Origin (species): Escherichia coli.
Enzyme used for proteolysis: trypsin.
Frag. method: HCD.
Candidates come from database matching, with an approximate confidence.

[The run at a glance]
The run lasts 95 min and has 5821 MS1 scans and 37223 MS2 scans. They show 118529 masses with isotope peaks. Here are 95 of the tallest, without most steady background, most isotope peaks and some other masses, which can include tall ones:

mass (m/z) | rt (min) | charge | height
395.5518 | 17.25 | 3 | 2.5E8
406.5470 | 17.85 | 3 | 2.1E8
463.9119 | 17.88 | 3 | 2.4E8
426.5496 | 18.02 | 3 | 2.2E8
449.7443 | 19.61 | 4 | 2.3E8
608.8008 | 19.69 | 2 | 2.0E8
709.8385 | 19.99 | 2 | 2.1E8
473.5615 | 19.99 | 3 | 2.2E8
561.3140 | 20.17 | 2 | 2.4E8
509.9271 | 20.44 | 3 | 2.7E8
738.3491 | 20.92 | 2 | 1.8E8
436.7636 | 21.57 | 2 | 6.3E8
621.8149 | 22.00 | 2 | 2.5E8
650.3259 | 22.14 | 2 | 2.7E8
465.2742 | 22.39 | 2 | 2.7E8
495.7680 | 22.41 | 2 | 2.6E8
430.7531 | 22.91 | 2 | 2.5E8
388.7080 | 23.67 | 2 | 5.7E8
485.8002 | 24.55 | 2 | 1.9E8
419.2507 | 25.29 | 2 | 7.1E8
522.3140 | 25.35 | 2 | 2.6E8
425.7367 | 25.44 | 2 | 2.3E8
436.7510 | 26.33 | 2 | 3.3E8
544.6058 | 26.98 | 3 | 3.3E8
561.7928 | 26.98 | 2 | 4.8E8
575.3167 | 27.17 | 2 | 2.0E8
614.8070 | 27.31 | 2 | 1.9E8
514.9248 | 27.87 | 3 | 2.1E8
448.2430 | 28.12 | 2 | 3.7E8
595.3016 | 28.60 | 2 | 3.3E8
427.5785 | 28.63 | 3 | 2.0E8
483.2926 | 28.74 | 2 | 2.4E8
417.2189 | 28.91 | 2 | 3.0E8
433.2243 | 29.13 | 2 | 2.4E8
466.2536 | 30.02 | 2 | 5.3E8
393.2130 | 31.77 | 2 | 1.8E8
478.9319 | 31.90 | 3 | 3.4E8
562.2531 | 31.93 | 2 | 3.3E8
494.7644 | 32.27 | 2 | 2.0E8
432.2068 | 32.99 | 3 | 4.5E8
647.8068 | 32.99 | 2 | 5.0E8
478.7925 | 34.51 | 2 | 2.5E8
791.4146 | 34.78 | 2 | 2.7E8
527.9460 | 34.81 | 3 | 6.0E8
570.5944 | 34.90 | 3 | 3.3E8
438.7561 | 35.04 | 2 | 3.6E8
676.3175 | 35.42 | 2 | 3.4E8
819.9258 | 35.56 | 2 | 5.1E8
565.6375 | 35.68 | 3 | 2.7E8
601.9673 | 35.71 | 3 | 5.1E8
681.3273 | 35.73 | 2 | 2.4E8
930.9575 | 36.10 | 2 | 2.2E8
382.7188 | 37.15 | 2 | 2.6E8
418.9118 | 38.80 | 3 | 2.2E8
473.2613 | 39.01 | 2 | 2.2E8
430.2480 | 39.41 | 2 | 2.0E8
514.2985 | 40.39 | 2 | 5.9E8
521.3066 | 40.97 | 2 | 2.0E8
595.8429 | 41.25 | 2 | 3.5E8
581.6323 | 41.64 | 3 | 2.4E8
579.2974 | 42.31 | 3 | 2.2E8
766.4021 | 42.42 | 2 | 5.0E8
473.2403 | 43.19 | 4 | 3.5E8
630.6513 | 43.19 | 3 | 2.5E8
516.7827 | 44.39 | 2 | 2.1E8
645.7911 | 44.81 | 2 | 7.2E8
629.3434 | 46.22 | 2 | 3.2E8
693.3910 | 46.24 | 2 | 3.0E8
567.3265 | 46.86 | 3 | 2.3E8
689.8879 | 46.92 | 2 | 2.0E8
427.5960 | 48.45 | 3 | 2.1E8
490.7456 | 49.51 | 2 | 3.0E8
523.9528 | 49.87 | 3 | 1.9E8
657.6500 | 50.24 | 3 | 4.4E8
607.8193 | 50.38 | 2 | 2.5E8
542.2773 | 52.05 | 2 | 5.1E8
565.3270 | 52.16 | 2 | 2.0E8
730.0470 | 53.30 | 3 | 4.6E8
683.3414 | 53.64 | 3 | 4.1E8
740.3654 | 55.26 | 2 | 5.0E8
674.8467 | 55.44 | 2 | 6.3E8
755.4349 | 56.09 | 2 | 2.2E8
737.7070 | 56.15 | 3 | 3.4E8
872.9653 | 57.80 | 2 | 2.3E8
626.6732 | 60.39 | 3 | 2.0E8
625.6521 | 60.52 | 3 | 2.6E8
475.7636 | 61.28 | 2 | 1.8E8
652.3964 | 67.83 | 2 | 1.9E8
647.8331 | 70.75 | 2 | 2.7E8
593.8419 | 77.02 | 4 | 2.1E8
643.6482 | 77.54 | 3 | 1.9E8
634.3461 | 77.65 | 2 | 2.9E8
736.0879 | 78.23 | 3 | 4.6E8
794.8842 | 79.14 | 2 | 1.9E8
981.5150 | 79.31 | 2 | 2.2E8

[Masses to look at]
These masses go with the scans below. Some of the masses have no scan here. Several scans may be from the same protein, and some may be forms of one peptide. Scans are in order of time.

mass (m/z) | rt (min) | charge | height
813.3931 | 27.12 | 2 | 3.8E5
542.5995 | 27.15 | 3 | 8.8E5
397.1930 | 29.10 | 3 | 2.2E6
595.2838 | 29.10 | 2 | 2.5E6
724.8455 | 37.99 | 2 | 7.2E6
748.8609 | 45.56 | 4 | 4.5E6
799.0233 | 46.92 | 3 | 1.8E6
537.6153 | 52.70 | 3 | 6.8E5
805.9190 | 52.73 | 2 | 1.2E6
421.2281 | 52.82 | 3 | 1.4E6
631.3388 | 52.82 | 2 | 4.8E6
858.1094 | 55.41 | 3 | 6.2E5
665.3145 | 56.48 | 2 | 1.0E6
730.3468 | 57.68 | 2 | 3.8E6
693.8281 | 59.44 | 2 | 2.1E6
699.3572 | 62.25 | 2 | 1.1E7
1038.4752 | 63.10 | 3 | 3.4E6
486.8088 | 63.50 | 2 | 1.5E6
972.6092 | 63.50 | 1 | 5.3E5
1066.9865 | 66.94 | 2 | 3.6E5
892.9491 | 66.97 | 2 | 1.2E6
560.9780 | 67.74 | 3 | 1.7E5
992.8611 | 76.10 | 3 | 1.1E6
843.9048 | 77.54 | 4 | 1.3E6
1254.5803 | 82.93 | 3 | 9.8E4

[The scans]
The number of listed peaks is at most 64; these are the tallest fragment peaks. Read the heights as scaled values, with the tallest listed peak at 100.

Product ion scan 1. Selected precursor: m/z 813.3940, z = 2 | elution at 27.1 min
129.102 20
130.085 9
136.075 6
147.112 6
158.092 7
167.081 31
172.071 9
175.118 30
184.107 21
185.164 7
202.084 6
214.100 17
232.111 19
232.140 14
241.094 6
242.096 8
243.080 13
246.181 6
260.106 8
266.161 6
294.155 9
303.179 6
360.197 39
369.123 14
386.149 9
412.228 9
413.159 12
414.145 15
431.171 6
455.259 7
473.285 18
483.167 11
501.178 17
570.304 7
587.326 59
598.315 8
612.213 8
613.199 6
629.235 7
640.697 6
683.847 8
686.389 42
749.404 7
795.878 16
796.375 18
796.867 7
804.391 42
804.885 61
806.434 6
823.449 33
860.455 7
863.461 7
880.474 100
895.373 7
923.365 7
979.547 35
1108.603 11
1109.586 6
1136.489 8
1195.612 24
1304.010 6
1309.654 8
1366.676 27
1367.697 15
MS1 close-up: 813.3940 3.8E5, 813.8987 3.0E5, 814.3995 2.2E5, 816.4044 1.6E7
Putative IDs:
1. QMGNSEVGHVNLGAGR (confidence 0.99)
Source protein: 2,3-bisphosphoglycerate-independent phosphoglycerate mutase (gpmI, Q8XDE9)
Peaks accounted for:
158.092	y1-NH3
172.071	GN internal
175.118	y1
202.084	NS internal
232.111	a2
232.140	y2
242.096	b2-H2O
243.080	b2-NH3
260.106	b2
294.155	VGH internal
303.179	y3
360.197	y4
412.228	y8^2
413.159	b4-H2O
414.145	b4-NH3
431.171	b4
473.285	y5
501.178	b5-NH3
570.304	y6-NH3
587.326	y6
598.315	y12^2
629.235	b6-H2O
683.847	y14^2
686.389	y7
804.391	precursor-H2O^2
804.885	precursor-NH3^2
806.434	y8-NH3
823.449	y8
863.461	y9-NH3
880.474	y9
923.365	b9-NH3
979.547	y10
1108.603	y11
1136.489	b11-NH3
1195.612	y12
1309.654	y13
1366.676	y14

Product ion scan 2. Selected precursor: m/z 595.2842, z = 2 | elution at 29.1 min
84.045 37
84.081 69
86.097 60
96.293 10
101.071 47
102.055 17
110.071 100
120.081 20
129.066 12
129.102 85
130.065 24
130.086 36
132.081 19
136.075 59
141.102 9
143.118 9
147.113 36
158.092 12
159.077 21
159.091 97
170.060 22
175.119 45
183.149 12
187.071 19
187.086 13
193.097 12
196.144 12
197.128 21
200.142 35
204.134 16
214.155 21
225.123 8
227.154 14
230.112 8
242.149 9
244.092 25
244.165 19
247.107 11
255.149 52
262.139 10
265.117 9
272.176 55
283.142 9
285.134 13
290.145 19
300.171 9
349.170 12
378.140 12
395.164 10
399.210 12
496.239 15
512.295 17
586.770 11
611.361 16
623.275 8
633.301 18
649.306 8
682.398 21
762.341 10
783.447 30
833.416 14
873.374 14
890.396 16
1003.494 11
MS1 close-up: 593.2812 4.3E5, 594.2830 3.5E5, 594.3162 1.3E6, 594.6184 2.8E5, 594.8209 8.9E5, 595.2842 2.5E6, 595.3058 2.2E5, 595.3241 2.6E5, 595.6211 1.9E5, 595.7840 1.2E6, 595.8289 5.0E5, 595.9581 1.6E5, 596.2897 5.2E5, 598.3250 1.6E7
Putative IDs:
1. WLQEHFSDK (confidence 0.99)
Source protein: Ribosomal RNA large subunit methyltransferase E (rlmE, P0C0R8)
Peaks accounted for:
84.045	Imm-E-H2O
84.081	Imm-K-NH3
86.097	Imm-L/I
101.071	Imm-Q
102.055	Imm-E
110.071	Imm-H
120.081	Imm-F
129.102	y1-H2O
130.086	y1-NH3
147.113	y1
159.091	Imm-W
262.139	y2
272.176	a2
300.171	b2
349.170	y3
395.164	QEH internal
496.239	y4
586.770	precursor-NH3^2
633.301	y5
762.341	y6
873.374	y7-NH3
890.396	y7
1003.494	y8
Likely co-fragmented peptide: DAGYTAVISHR [z=2] - y1 175.119, b2 187.071, b3 244.092, y3 399.210, y4 512.295, y5 611.361, y6 682.398, y7 783.447

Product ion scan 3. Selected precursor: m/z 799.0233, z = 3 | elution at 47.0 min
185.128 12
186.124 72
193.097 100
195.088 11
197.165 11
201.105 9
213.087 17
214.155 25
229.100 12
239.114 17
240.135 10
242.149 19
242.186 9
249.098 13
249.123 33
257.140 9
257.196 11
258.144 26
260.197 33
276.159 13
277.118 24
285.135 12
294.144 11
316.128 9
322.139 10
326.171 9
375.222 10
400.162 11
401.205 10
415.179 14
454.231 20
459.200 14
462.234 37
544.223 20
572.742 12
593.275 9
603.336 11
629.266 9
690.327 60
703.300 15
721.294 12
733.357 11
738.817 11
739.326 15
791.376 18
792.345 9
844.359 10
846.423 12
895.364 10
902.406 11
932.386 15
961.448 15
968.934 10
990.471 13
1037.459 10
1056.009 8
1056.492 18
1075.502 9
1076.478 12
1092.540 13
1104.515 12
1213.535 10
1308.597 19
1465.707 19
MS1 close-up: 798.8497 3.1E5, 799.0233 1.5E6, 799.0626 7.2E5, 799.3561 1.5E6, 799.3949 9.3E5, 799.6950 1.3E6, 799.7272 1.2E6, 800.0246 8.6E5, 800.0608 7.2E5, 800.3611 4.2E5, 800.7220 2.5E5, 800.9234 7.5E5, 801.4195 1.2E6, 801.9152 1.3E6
Putative IDs:
1. [Carbamidomethyl]-YTHFDAGTHGFNAQTPMWEK (confidence 0.65)
2. anything else (confidence 0.35)
Source protein: UPF0304 protein YfbU (yfbU, Q8XCV1), if the peptide is right
Peaks accounted for:
193.097	a1
195.088	HG internal
201.105	PM-CO internal
229.100	PM internal
239.114	TH internal
257.140	HF-CO internal
258.144	y2-H2O
285.135	HF internal
294.144	a2
316.128	WE internal
322.139	b2
400.162	HFD internal
415.179	PMW internal
459.200	b3
462.234	y3
544.223	PMWE internal
572.742	b10^2
593.275	y4
690.327	y5
703.300	b12^2
721.294	b5
738.817	b13^2
791.376	y6
844.359	b15-H2O^2
902.406	y7-NH3
932.386	b8-H2O
968.934	y17^2
990.471	y8
1037.459	y18^2
1104.515	y9
1308.597	y11

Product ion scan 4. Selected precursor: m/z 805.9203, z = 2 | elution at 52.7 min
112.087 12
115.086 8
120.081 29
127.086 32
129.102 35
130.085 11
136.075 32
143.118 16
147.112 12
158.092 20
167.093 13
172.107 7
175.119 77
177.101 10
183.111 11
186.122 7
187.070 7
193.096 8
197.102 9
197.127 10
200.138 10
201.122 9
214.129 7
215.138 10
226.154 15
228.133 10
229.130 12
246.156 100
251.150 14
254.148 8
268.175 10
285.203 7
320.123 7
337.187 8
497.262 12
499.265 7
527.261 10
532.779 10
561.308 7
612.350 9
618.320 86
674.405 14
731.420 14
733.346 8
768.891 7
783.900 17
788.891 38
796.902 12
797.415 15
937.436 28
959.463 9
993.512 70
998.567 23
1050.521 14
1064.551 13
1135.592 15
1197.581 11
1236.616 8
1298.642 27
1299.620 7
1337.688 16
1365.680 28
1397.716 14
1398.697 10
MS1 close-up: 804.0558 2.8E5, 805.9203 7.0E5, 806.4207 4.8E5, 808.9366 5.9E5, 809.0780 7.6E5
Putative IDs:
1. [Carbamidomethyl]-RVTFLGFDAATEAR (confidence 0.85)
2. anything else (confidence 0.15)
Source protein: UPF0304 protein YfbU (yfbU, Q8XCV1)
Peaks accounted for:
112.087	Imm-R-NH3
120.081	Imm-F
158.092	y1-NH3
175.119	y1
183.111	VT-H2O internal
187.070	DA internal
201.122	VT internal
214.129	b1
229.130	y2-NH3
246.156	y2
285.203	a2
320.123	GFD internal
497.262	b8^2
532.779	b9^2
561.308	b4
618.320	y6
674.405	b5
731.420	b6
733.346	y7
796.902	precursor-H2O^2
937.436	y9
993.512	b8
1050.521	y10
1064.551	b9
1135.592	b10
1197.581	y11
1298.642	y12
1337.688	a12
1365.680	b12
1397.716	y13

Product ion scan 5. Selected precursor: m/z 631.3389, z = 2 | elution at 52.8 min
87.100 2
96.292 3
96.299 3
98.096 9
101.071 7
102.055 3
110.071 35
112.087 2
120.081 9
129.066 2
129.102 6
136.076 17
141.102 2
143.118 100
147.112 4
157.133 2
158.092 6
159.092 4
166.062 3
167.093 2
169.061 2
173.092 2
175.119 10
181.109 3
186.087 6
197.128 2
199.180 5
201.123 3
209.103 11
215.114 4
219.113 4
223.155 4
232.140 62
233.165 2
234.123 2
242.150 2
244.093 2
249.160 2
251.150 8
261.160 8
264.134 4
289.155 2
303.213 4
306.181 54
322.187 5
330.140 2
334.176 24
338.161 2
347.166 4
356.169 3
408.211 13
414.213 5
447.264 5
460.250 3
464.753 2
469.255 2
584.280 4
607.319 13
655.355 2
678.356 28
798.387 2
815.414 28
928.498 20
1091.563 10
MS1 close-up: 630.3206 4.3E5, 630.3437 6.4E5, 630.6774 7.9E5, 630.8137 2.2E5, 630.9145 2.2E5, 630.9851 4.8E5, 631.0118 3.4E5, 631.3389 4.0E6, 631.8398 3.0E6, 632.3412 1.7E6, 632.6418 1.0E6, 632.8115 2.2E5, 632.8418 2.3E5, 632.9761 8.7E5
Putative IDs:
1. [Carbamidomethyl]-IYLHAFLDGR (confidence 0.90)
Source protein: 2,3-bisphosphoglycerate-independent phosphoglycerate mutase (gpmI, Q8XDE9)
Peaks accounted for:
110.071	Imm-H
112.087	Imm-R-NH3
120.081	Imm-F
136.076	Imm-Y
143.118	a1
158.092	y1-NH3
175.119	y1
181.109	HA-CO internal
209.103	HA internal
215.114	y2-NH3
219.113	AF internal
223.155	LH-CO internal
232.140	y2
233.165	FL-CO internal
251.150	LH internal
261.160	FL internal
306.181	a2
322.187	LHA internal
330.140	y3-NH3
334.176	b2
347.166	y3
356.169	HAF internal
408.211	y7^2
414.213	YLH internal
447.264	b3
460.250	y4
464.753	y8^2
469.255	LHAF internal
607.319	y5
655.355	b5
678.356	y6
798.387	y7-NH3
815.414	y7
928.498	y8
1091.563	y9

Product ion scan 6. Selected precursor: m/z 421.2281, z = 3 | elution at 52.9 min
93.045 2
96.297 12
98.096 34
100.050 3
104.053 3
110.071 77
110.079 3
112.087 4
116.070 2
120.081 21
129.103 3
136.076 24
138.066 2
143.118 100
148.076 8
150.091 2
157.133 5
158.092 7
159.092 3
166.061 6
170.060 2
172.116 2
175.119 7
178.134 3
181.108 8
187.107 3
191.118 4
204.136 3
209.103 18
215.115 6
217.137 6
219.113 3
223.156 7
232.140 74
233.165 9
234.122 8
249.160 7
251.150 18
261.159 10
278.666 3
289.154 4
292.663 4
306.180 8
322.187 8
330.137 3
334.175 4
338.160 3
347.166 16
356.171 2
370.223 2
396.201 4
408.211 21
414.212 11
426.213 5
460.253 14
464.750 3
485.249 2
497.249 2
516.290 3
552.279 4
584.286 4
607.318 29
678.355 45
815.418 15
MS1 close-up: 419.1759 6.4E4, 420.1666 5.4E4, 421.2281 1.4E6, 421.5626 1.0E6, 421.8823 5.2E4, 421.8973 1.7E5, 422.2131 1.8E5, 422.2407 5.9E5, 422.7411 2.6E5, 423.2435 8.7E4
Same neutral mass as scan 5, in a different charge state and at about the same time. Shared peaks include that scan's y2, y3, y4, y5, y6, y7, y7^2 and y8^2.
Putative IDs:
1. [Carbamidomethyl]-IYLHAFLDGR (confidence 0.70)
2. anything else (confidence 0.30)
Source protein: 2,3-bisphosphoglycerate-independent phosphoglycerate mutase (gpmI, Q8XDE9), if the peptide is right
Peaks accounted for:
110.071	Imm-H
112.087	Imm-R-NH3
120.081	Imm-F
136.076	Imm-Y
143.118	a1
158.092	y1-NH3
175.119	y1
181.108	HA-CO internal
191.118	AF-CO internal
209.103	HA internal
215.115	y2-NH3
219.113	AF internal
223.156	LH-CO internal
232.140	y2
233.165	FL-CO internal
251.150	LH internal
261.159	FL internal
292.663	b4^2
306.180	a2
322.187	LHA internal
330.137	y3-NH3
334.175	b2
347.166	y3
356.171	HAF internal
408.211	y7^2
414.212	YLH internal
460.253	y4
464.750	y8^2
485.249	YLHA internal
607.318	y5
678.355	y6
815.418	y7

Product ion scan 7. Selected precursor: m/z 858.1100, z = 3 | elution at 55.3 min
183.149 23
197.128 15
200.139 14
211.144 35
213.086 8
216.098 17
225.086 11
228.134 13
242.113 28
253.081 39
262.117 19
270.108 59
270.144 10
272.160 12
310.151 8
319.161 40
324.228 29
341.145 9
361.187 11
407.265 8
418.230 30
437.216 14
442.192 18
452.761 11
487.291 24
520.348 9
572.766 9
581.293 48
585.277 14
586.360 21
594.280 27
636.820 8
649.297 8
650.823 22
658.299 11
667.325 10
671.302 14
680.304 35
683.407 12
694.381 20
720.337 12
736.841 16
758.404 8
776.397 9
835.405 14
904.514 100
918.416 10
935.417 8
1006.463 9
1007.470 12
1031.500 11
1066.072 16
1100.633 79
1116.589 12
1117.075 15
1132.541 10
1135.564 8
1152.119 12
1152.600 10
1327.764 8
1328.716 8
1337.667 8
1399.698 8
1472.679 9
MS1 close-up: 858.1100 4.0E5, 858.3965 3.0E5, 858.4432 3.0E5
Putative IDs:
1. [Carbamidomethyl]-DPATGQAHTAHTNLPVPLIYVGDK (confidence 0.40)
2. D[Carbamidomethyl]PATGQAHTAHTNLPVPLIYVGDK (confidence 0.20)
3. anything else (confidence 0.40)
Too few site-determining ions to place the modification firmly.
Source protein: 2,3-bisphosphoglycerate-independent phosphoglycerate mutase (gpmI, Q8XDE9), if the peptide is right
Peaks accounted for, assuming the first:
183.149	LP-CO internal
197.128	PV internal
200.139	NL-CO internal
211.144	LP internal
216.098	TN internal
228.134	NL internal
242.113	a2
270.108	b2
270.144	PAT internal
310.151	AHT internal
319.161	y3
324.228	PLI internal
341.145	b3
407.265	LPVP internal
418.230	y4
442.192	b4
452.761	y8^2
487.291	PLIY internal
520.348	PVPLI internal
572.766	b11^2
581.293	y5
586.360	PLIYV internal
671.302	b13-H2O^2
680.304	b13^2
683.407	PVPLIY internal
694.381	y6
736.841	b14^2
904.514	y8
918.416	b9-H2O
1066.072	y20^2
1100.633	y10
1116.589	y21^2
1152.119	y22^2
1327.764	y12
1472.679	b14

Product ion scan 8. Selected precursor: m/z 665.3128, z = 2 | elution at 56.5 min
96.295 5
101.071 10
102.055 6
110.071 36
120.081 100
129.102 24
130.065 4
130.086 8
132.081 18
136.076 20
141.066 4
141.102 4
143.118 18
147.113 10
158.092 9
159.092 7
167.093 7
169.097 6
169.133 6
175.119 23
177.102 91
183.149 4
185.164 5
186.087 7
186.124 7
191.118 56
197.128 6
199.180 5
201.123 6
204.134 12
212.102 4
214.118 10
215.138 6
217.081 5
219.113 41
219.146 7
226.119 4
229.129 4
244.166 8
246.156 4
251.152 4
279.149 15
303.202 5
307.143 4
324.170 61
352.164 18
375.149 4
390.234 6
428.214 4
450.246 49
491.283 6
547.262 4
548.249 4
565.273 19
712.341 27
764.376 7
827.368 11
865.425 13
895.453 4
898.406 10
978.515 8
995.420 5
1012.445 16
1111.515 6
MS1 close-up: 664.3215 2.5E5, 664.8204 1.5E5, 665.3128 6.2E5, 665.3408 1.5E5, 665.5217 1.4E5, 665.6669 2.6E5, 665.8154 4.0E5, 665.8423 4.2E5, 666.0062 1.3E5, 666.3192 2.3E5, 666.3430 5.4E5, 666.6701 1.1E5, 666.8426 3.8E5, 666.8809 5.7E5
Putative IDs:
1. AFVNADFDGFAR (confidence 0.99)
Source protein: 2,3-bisphosphoglycerate-independent phosphoglycerate mutase (gpmI, Q8XDE9)
Peaks accounted for:
120.081	Imm-F
158.092	y1-NH3
175.119	y1
186.087	NA internal
186.124	VN-CO internal
191.118	a2
214.118	VN internal
219.113	b2
229.129	y2-NH3
246.156	y2
450.246	y4
547.262	y5-H2O
548.249	y5-NH3
565.273	y5
712.341	y6
827.368	y7
898.406	y8
995.420	y9-NH3
1012.445	y9
1111.515	y10

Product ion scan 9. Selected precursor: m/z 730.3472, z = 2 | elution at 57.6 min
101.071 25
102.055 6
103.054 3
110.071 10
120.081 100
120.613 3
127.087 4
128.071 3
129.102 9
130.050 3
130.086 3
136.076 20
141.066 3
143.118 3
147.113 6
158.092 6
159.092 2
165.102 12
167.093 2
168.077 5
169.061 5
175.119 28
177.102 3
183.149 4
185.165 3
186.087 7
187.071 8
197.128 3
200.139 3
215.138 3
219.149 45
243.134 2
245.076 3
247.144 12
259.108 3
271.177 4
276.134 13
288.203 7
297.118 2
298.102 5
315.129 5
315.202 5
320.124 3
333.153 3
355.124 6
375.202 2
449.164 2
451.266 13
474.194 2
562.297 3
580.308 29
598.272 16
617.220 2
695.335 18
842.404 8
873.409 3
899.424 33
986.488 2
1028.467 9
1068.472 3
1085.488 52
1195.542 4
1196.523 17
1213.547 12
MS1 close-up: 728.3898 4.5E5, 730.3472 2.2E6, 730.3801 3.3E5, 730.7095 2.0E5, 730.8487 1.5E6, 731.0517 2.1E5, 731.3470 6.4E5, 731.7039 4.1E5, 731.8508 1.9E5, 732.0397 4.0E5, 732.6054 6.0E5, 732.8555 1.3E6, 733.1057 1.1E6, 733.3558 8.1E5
Putative IDs:
1. VFQGEGFDEYLR (confidence 0.99)
Source protein: Ribosomal RNA large subunit methyltransferase E (rlmE, P0C0R8)
Peaks accounted for:
101.071	Imm-Q
102.055	Imm-E
120.081	Imm-F
136.076	Imm-Y
158.092	y1-NH3
169.061	GE-H2O internal
175.119	y1
186.087	QG internal
187.071	GE internal
219.149	a2
245.076	DE internal
247.144	b2
271.177	y2-NH3
276.134	FQ internal
288.203	y2
297.118	QGE-H2O internal
315.129	QGE internal
320.124	GFD internal
333.153	FQG internal
375.202	b3
449.164	EGFD internal
451.266	y3
562.297	y4-H2O
580.308	y4
598.272	y10-H2O^2
695.335	y5
842.404	y6
899.424	y7
1028.467	y8
1085.488	y9
1195.542	y10-H2O
1196.523	y10-NH3
1213.547	y10

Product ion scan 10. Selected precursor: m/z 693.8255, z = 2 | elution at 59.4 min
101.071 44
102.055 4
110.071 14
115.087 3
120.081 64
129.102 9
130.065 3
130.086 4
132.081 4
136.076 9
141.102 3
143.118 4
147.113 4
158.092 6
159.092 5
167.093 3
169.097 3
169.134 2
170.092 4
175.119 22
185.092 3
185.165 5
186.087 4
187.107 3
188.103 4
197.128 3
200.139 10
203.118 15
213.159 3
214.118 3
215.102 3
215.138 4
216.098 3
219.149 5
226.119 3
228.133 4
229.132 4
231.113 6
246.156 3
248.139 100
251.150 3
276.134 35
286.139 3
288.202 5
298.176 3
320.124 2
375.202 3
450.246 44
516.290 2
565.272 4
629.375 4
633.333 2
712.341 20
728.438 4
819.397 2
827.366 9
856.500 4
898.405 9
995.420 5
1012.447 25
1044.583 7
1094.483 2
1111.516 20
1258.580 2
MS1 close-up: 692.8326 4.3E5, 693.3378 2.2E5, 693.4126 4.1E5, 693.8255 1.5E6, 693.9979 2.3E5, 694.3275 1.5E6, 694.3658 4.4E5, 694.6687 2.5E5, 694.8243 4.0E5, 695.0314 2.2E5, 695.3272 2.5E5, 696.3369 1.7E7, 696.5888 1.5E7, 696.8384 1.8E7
Compared with scan 8, the neutral mass is about 57.03 Da heavier. The peaks in common include scan 8's y2, y4, y5, y6, y7, y8, y9 and y10. Shifted by that mass: that scan's b2 to 276.134.
Putative IDs:
1. [Carbamidomethyl]-AFVNADFDGFAR (confidence 0.85)
2. anything else (confidence 0.15)
Source protein: 2,3-bisphosphoglycerate-independent phosphoglycerate mutase (gpmI, Q8XDE9)
Peaks accounted for:
101.071	a1
120.081	Imm-F
158.092	y1-NH3
175.119	y1
186.087	NA internal
214.118	VN internal
229.132	y2-NH3
246.156	y2
248.139	a2
276.134	b2
320.124	FDG internal
375.202	b3
450.246	y4
565.272	y5
712.341	y6
827.366	y7
898.405	y8
995.420	y9-NH3
1012.447	y9
1094.483	y10-NH3
1111.516	y10
1258.580	y11

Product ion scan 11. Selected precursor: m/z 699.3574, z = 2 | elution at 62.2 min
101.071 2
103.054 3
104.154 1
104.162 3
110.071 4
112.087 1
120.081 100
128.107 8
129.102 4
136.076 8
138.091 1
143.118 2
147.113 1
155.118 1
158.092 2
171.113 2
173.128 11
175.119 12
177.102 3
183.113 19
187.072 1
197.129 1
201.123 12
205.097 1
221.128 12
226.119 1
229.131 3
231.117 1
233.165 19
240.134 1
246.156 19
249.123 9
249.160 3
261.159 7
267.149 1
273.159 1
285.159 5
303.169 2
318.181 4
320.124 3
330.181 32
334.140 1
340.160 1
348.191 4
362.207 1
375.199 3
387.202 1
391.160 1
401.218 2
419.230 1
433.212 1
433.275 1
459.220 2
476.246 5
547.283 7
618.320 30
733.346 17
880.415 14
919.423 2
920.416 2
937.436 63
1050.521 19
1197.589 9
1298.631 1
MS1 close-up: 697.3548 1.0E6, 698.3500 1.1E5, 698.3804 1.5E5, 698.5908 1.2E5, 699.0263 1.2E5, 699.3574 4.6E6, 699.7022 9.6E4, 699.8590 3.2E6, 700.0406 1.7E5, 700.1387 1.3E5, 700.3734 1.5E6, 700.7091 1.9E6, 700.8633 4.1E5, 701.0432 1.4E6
Relative to scan 4, the neutral mass is about 213.13 Da lighter. The peaks in common include scan 4's y1, y2, y6, y7, y9, y10, y11 and y12. Shifted by that mass: scan 4's b4 to 348.191 (b3 here).
Putative IDs:
1. VTFLGFDAATEAR (confidence 0.99)
Source protein: UPF0304 protein YfbU (yfbU, Q8XCV1)
Peaks accounted for:
112.087	Imm-R-NH3
120.081	Imm-F
143.118	LG-CO internal
158.092	y1-NH3
171.113	LG internal
173.128	a2
175.119	y1
177.102	GF-CO internal
183.113	b2-H2O
187.072	DA internal
201.123	b2
205.097	GF internal
221.128	TF-CO internal
229.131	y2-NH3
233.165	FL-CO internal
246.156	y2
249.123	TF internal
261.159	FL internal
318.181	FLG internal
320.124	GFD internal
330.181	b3-H2O
334.140	FDA internal
348.191	b3
362.207	TFL internal
375.199	y3
391.160	GFDA internal
419.230	TFLG internal
459.220	y4-NH3
476.246	y4
547.283	y5
618.320	y6
733.346	y7
880.415	y8
919.423	y9-H2O
920.416	y9-NH3
937.436	y9
1050.521	y10
1197.589	y11
1298.631	y12

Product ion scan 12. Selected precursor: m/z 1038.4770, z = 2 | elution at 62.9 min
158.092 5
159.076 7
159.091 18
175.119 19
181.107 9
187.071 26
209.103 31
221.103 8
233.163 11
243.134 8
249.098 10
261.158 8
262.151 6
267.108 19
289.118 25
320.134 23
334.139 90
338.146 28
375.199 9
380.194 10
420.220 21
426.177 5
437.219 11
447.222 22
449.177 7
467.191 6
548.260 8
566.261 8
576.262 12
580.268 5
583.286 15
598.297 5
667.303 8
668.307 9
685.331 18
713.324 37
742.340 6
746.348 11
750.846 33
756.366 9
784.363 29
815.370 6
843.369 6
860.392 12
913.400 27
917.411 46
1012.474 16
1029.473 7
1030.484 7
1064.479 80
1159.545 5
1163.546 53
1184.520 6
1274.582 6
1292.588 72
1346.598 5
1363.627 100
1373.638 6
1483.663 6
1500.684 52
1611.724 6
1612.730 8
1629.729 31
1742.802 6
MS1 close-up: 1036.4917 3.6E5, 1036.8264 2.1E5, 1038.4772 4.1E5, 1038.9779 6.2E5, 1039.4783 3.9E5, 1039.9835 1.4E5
Putative IDs:
1. DAFLEHAEVFGNYYGTSR (confidence 0.99)
Source protein: Guanylate kinase (gmk, Q8XD88)
Peaks accounted for:
158.092	y1-NH3
159.076	a2
175.119	y1
181.107	HA-CO internal
187.071	b2
209.103	HA internal
233.163	FL-CO internal
243.134	LE internal
249.098	EH-H2O internal
261.158	FL internal
262.151	y2
267.108	EH internal
320.134	EHA-H2O internal
334.139	b3
338.146	EHA internal
380.194	LEH internal
420.220	y4
447.222	b4
467.191	EHAE internal
566.261	y5-NH3
576.262	b5
583.286	y5
685.331	a6
713.324	b6
742.340	y13-NH3^2
746.348	y6
750.846	y13^2
756.366	a7
784.363	b7
815.370	y14^2
843.369	y7-NH3
860.392	y7
913.400	b8
917.411	y8
1012.474	b9
1029.473	precursor-H2O^2
1064.479	y9
1159.545	b10
1163.546	y10
1274.582	y11-H2O
1292.588	y11
1346.598	y12-NH3
1363.627	y12
1483.663	y13-NH3
1500.684	y13
1611.724	y14-H2O
1612.730	y14-H2O M+1
1629.729	y14
1742.802	y15
Likely co-fragmented peptide: FGSSISGSHVAIDDIEGAWNSSTQYEGGNK [z=3] - y4 375.199, y6 667.303, y11 1184.520, b14 1373.638

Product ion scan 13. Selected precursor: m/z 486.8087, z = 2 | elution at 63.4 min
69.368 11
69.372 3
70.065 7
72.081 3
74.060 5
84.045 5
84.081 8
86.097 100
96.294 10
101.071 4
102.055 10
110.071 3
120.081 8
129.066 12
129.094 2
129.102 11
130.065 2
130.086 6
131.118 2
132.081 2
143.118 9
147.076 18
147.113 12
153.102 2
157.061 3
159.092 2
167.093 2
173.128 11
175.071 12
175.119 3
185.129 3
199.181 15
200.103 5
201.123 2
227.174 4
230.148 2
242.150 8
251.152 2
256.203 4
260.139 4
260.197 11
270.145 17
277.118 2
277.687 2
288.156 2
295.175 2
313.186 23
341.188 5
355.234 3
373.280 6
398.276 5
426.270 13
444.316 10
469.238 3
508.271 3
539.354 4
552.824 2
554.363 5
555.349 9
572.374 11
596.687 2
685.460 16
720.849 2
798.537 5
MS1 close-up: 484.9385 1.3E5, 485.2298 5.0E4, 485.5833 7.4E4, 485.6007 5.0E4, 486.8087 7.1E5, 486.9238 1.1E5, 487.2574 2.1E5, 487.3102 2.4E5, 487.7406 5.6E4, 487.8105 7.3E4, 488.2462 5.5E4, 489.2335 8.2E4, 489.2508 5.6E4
Putative IDs:
1. SSLIQALLK (confidence 0.99)
Source protein: Guanylate kinase (gmk, Q8XD88)
Peaks accounted for:
84.045	Imm-Q-NH3
84.081	Imm-K-NH3
86.097	Imm-L/I
101.071	Imm-Q
129.102	y1-H2O
130.086	y1-NH3
147.076	a2
147.113	y1
157.061	b2-H2O
173.128	SL-CO internal
175.071	b2
185.129	AL internal
199.181	LI-CO internal
200.103	QA internal
201.123	SL internal
227.174	LI internal
242.150	IQ internal
260.197	y2
270.145	b3-H2O
288.156	b3
313.186	IQA internal
355.234	LIQ internal
373.280	y3
426.270	LIQA internal
444.316	y4
555.349	y5-NH3
572.374	y5
685.460	y6
798.537	y7

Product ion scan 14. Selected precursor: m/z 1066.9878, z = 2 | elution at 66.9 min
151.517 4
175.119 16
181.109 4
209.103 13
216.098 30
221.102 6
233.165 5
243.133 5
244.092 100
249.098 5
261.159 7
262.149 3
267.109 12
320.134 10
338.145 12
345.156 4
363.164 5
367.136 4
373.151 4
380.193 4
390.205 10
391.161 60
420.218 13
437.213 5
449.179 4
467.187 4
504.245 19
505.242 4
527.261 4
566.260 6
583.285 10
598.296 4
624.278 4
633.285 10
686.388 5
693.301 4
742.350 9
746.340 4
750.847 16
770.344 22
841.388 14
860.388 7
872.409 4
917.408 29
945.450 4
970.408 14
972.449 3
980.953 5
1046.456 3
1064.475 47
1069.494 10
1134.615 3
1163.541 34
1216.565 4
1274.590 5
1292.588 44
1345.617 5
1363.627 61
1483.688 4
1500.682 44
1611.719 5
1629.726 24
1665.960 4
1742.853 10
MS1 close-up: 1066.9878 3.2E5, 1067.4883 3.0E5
Relative to scan 12, this peptide measures about 57.02 Da heavier. The peaks in common include scan 12's y8, y9, y10, y11, y12, y13, y13^2 and y14. Shifted by that mass: that scan's b2 to 244.092, b3 to 391.161, b4 to 504.245, b5 to 633.285, b6 to 770.344.
Putative IDs:
1. [Carbamidomethyl]-DAFLEHAEVFGNYYGTSR (confidence 0.85)
2. anything else (confidence 0.15)
Source protein: Guanylate kinase (gmk, Q8XD88)
Peaks accounted for:
175.119	y1
181.109	HA-CO internal
209.103	HA internal
216.098	a2
233.165	FL-CO internal
243.133	LE internal
244.092	b2
249.098	EH-H2O internal
261.159	FL internal
262.149	y2
267.109	EH internal
320.134	EHA-H2O internal
338.145	EHA internal
363.164	a3
373.151	b3-H2O
380.193	LEH internal
391.161	b3
420.218	y4
437.213	HAEV internal
467.187	EHAE internal
504.245	b4
527.261	FLEH internal
566.260	y5-NH3
583.285	y5
633.285	b5
742.350	a6
746.340	y6
750.847	y13^2
770.344	b6
841.388	b7
860.388	y7
917.408	y8
945.450	y16^2
972.449	y17-NH3^2
980.953	y17^2
1046.456	y9-H2O
1064.475	y9
1069.494	b9
1163.541	y10
1216.565	b10
1274.590	y11-H2O
1292.588	y11
1345.617	y12-H2O
1363.627	y12
1500.682	y13
1611.719	y14-H2O
1629.726	y14

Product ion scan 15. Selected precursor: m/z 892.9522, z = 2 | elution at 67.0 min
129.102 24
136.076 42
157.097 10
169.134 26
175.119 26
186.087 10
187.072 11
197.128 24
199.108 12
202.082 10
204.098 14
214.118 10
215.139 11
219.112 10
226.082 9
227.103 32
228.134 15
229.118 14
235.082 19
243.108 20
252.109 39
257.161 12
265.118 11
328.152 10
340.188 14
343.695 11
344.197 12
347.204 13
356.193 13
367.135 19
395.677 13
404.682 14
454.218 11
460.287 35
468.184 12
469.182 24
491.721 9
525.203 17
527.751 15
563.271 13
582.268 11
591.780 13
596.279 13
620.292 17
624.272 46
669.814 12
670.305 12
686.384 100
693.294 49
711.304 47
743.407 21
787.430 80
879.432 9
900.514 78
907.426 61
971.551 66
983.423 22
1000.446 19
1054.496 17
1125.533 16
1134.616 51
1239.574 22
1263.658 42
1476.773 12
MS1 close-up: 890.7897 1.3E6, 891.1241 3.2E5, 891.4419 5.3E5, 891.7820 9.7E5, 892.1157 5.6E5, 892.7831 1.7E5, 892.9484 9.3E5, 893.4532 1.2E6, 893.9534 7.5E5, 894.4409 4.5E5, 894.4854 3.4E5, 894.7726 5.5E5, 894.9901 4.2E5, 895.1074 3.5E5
Putative IDs:
1. [Carbamidomethyl]-QYHLSANEINQIINA (confidence 0.25)
2. QYH[Carbamidomethyl]LSANEINQIINA (confidence 0.15)
3. anything else (confidence 0.60)
Too few site-determining ions to place the modification firmly.
Source protein: UPF0304 protein YfbU (yfbU, Q8XCV1), if the peptide is right
Peaks accounted for, assuming the first:
136.076	Imm-Y
186.087	b1
187.072	y2-NH3
204.098	y2
469.182	b3-NH3
491.721	b8-H2O^2
582.268	b4-NH3
669.814	b11-NH3^2
983.423	b8-NH3
1000.446	b8

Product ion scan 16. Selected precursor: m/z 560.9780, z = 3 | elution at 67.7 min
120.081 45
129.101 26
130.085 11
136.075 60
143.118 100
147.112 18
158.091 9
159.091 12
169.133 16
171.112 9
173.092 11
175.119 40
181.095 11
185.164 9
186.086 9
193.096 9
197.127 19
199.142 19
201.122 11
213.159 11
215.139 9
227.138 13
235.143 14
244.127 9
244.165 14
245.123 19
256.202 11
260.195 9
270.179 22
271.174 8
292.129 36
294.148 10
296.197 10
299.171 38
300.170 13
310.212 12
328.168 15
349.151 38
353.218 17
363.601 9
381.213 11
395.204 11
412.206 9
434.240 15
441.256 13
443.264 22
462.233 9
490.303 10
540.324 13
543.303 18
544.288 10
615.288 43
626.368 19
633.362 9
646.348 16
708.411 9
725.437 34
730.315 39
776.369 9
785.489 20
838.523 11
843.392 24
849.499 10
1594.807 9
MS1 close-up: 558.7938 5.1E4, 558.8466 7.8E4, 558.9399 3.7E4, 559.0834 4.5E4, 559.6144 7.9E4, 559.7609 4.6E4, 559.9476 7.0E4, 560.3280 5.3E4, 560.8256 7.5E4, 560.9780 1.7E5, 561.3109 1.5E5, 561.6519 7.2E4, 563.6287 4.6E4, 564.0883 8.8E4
Putative IDs:
1. KPM[Carbamidomethyl]VLVILDGYGYR (confidence 0.55)
2. [Carbamidomethyl]-KPMVLVILDGYGYR (confidence 0.15)
3. K[Carbamidomethyl]PMVLVILDGYGYR (confidence 0.05)
4. anything else (confidence 0.25)
Too few site-determining ions to place the modification firmly.
Source protein: 2,3-bisphosphoglycerate-independent phosphoglycerate mutase (gpmI, Q8XDE9), if the peptide is right
Peaks accounted for, assuming the first:
136.075	Imm-Y
158.091	y1-NH3
175.119	y1
395.204	y3
615.288	y5
626.368	b5
708.411	b6-NH3
725.437	b6
730.315	y6
838.523	b7
843.392	y7

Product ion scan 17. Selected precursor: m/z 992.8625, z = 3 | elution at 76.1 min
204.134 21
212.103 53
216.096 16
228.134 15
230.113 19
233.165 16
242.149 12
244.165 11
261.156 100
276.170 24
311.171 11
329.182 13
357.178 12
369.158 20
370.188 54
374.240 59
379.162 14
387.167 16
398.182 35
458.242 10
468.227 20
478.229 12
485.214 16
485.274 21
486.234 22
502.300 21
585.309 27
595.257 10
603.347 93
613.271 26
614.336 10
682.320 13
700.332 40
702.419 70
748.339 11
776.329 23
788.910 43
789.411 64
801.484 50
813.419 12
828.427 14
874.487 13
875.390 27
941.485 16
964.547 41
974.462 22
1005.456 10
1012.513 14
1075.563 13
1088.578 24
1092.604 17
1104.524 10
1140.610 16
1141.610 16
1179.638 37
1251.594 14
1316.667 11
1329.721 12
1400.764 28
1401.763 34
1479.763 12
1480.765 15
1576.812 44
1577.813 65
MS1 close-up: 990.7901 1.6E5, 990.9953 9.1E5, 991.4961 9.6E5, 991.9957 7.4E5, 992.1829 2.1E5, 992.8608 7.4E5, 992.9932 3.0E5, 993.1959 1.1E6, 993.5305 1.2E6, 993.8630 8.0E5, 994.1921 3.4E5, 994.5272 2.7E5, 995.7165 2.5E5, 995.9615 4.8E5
Putative IDs:
1. LFKPGMTVVDLGAAPGGWSQYVVTQIGGK (confidence 0.99)
Source protein: Ribosomal RNA large subunit methyltransferase E (rlmE, P0C0R8)
Peaks accounted for:
204.134	y2
212.103	PGG internal
216.096	SQ internal
228.134	IGG internal
230.113	TQ internal
233.165	a2
242.149	QI internal
276.170	FK internal
311.171	VTQ-H2O internal
329.182	VTQ internal
357.178	DLGA internal
374.240	y4
379.162	SQY internal
387.167	PGMT internal
398.182	PGGW internal
478.229	SQYV internal
485.214	PGGWS internal
485.274	y5-NH3
502.300	y5
585.309	PGMTVV internal
603.347	y6
613.271	PGGWSQ internal
702.419	y7
788.910	y15^2
789.411	y15^2 M+1
801.484	y8
874.487	b8
964.547	y9
1088.578	b10
1092.604	y10
1179.638	y11
1329.721	b13
1400.764	b14
1401.763	b14 M+1
1479.763	y14
1480.765	y14 M+1
1576.812	y15
1577.813	y15 M+1

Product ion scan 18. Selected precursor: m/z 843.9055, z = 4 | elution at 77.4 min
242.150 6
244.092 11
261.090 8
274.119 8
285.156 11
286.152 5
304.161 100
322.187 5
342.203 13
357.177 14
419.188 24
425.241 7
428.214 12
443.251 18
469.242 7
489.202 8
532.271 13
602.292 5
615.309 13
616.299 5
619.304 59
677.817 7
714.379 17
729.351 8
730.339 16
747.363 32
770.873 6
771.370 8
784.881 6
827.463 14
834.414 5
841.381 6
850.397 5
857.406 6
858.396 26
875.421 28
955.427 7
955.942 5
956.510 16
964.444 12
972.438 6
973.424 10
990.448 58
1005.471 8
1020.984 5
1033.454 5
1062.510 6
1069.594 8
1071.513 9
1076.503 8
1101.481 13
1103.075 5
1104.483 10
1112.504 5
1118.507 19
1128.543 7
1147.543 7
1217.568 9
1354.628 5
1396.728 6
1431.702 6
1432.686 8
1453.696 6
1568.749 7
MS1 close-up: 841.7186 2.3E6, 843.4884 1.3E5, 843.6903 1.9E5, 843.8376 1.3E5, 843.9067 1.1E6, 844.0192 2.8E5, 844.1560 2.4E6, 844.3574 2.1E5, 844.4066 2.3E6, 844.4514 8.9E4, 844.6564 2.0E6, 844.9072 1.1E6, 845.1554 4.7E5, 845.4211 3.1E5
Putative IDs:
1. TIIDIMEMYHALHVSWSNLQDQQSIDER (confidence 0.99)
Source protein: UPF0304 protein YfbU (yfbU, Q8XCV1)
Peaks accounted for:
242.150	LQ internal
244.092	QD internal
261.090	ME internal
274.119	SW internal
286.152	y2-H2O
304.161	y2
322.187	HAL internal
342.203	IID internal
357.177	LQD internal
419.188	y3
425.241	b4-H2O
443.251	b4
489.202	DIME internal
532.271	y4
616.299	y10^2
619.304	y5
729.351	y6-H2O
730.339	y6-NH3
747.363	y6
784.881	b13^2
834.414	b14^2
857.406	y7-H2O
858.396	y7-NH3
875.421	y7
972.438	y8-H2O
973.424	y8-NH3
990.448	y8
1062.510	b18-H2O^2
1071.513	b18^2
1101.481	y9-NH3
1118.507	y9
1431.702	b12
1568.749	b13

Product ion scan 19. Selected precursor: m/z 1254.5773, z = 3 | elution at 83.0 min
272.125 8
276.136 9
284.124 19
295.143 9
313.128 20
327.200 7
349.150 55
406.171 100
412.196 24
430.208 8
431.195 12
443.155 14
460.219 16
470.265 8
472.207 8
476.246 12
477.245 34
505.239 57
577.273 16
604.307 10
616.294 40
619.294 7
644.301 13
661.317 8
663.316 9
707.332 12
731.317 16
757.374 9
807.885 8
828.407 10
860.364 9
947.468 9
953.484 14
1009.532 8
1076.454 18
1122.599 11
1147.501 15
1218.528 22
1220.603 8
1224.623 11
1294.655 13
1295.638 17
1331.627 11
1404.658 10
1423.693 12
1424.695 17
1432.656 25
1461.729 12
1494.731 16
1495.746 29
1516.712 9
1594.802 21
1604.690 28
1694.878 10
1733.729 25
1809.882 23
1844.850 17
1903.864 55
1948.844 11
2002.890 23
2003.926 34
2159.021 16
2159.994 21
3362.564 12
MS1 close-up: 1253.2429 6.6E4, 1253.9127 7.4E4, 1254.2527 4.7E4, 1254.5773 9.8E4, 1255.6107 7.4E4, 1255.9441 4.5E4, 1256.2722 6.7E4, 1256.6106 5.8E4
Putative IDs: no peptide assigned

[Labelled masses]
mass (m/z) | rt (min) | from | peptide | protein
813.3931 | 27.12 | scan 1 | QMGNSEVGHVNLGAGR | gpmI
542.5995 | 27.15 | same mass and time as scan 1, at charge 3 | QMGNSEVGHVNLGAGR | gpmI
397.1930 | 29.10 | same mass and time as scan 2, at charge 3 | WLQEHFSDK | rlmE
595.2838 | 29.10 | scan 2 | WLQEHFSDK | rlmE
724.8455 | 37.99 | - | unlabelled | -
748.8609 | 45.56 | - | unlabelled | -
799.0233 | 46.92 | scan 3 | [Carbamidomethyl]-YTHFDAGTHGFNAQTPMWEK (uncertain) | yfbU, if the peptide is right
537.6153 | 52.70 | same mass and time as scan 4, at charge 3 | [Carbamidomethyl]-RVTFLGFDAATEAR | yfbU
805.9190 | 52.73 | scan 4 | [Carbamidomethyl]-RVTFLGFDAATEAR | yfbU
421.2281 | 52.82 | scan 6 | [Carbamidomethyl]-IYLHAFLDGR (uncertain) | gpmI, if the peptide is right
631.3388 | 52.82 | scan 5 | [Carbamidomethyl]-IYLHAFLDGR | gpmI
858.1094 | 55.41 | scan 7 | [Carbamidomethyl]-DPATGQAHTAHTNLPVPLIYVGDK (only a guess) | gpmI, if the peptide is right
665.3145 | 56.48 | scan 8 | AFVNADFDGFAR | gpmI
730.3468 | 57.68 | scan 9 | VFQGEGFDEYLR | rlmE
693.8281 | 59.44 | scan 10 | [Carbamidomethyl]-AFVNADFDGFAR | gpmI
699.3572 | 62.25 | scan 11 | VTFLGFDAATEAR | yfbU
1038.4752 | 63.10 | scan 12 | DAFLEHAEVFGNYYGTSR | gmk
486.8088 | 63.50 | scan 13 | SSLIQALLK | gmk
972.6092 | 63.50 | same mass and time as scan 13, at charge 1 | SSLIQALLK | gmk
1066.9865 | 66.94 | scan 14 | [Carbamidomethyl]-DAFLEHAEVFGNYYGTSR | gmk
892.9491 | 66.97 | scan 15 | [Carbamidomethyl]-QYHLSANEINQIINA (only a guess) | yfbU, if the peptide is right
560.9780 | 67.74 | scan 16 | KPM[Carbamidomethyl]VLVILDGYGYR (uncertain) | gpmI, if the peptide is right
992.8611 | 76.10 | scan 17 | LFKPGMTVVDLGAAPGGWSQYVVTQIGGK | rlmE
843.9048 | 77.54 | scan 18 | TIIDIMEMYHALHVSWSNLQDQQSIDER | yfbU
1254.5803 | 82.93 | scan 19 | unlabelled | -

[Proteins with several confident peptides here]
- Scans 1, 5, 8 and 10: 3 peptides of 2,3-bisphosphoglycerate-independent phosphoglycerate mutase (gpmI, Q8XDE9). These scans cover residues 60-75, 146-155 and 273-284 of its 514 residues. Scans 6, 7 and 16 may belong here too.
- Scans 2, 9 and 17: 3 peptides of Ribosomal RNA large subunit methyltransferase E (rlmE, P0C0R8). These scans cover residues 13-21, 48-76 and 165-176 of its 209 residues.
- Scans 4, 11 and 18: 3 peptides of UPF0304 protein YfbU (yfbU, Q8XCV1). These scans cover residues 61-102 of its 164 residues. Scans 3 and 15 may belong here too.
- Scans 12, 13 and 14: 2 peptides of Guanylate kinase (gmk, Q8XD88). These scans cover residues 18-26 and 69-86 of its 207 residues.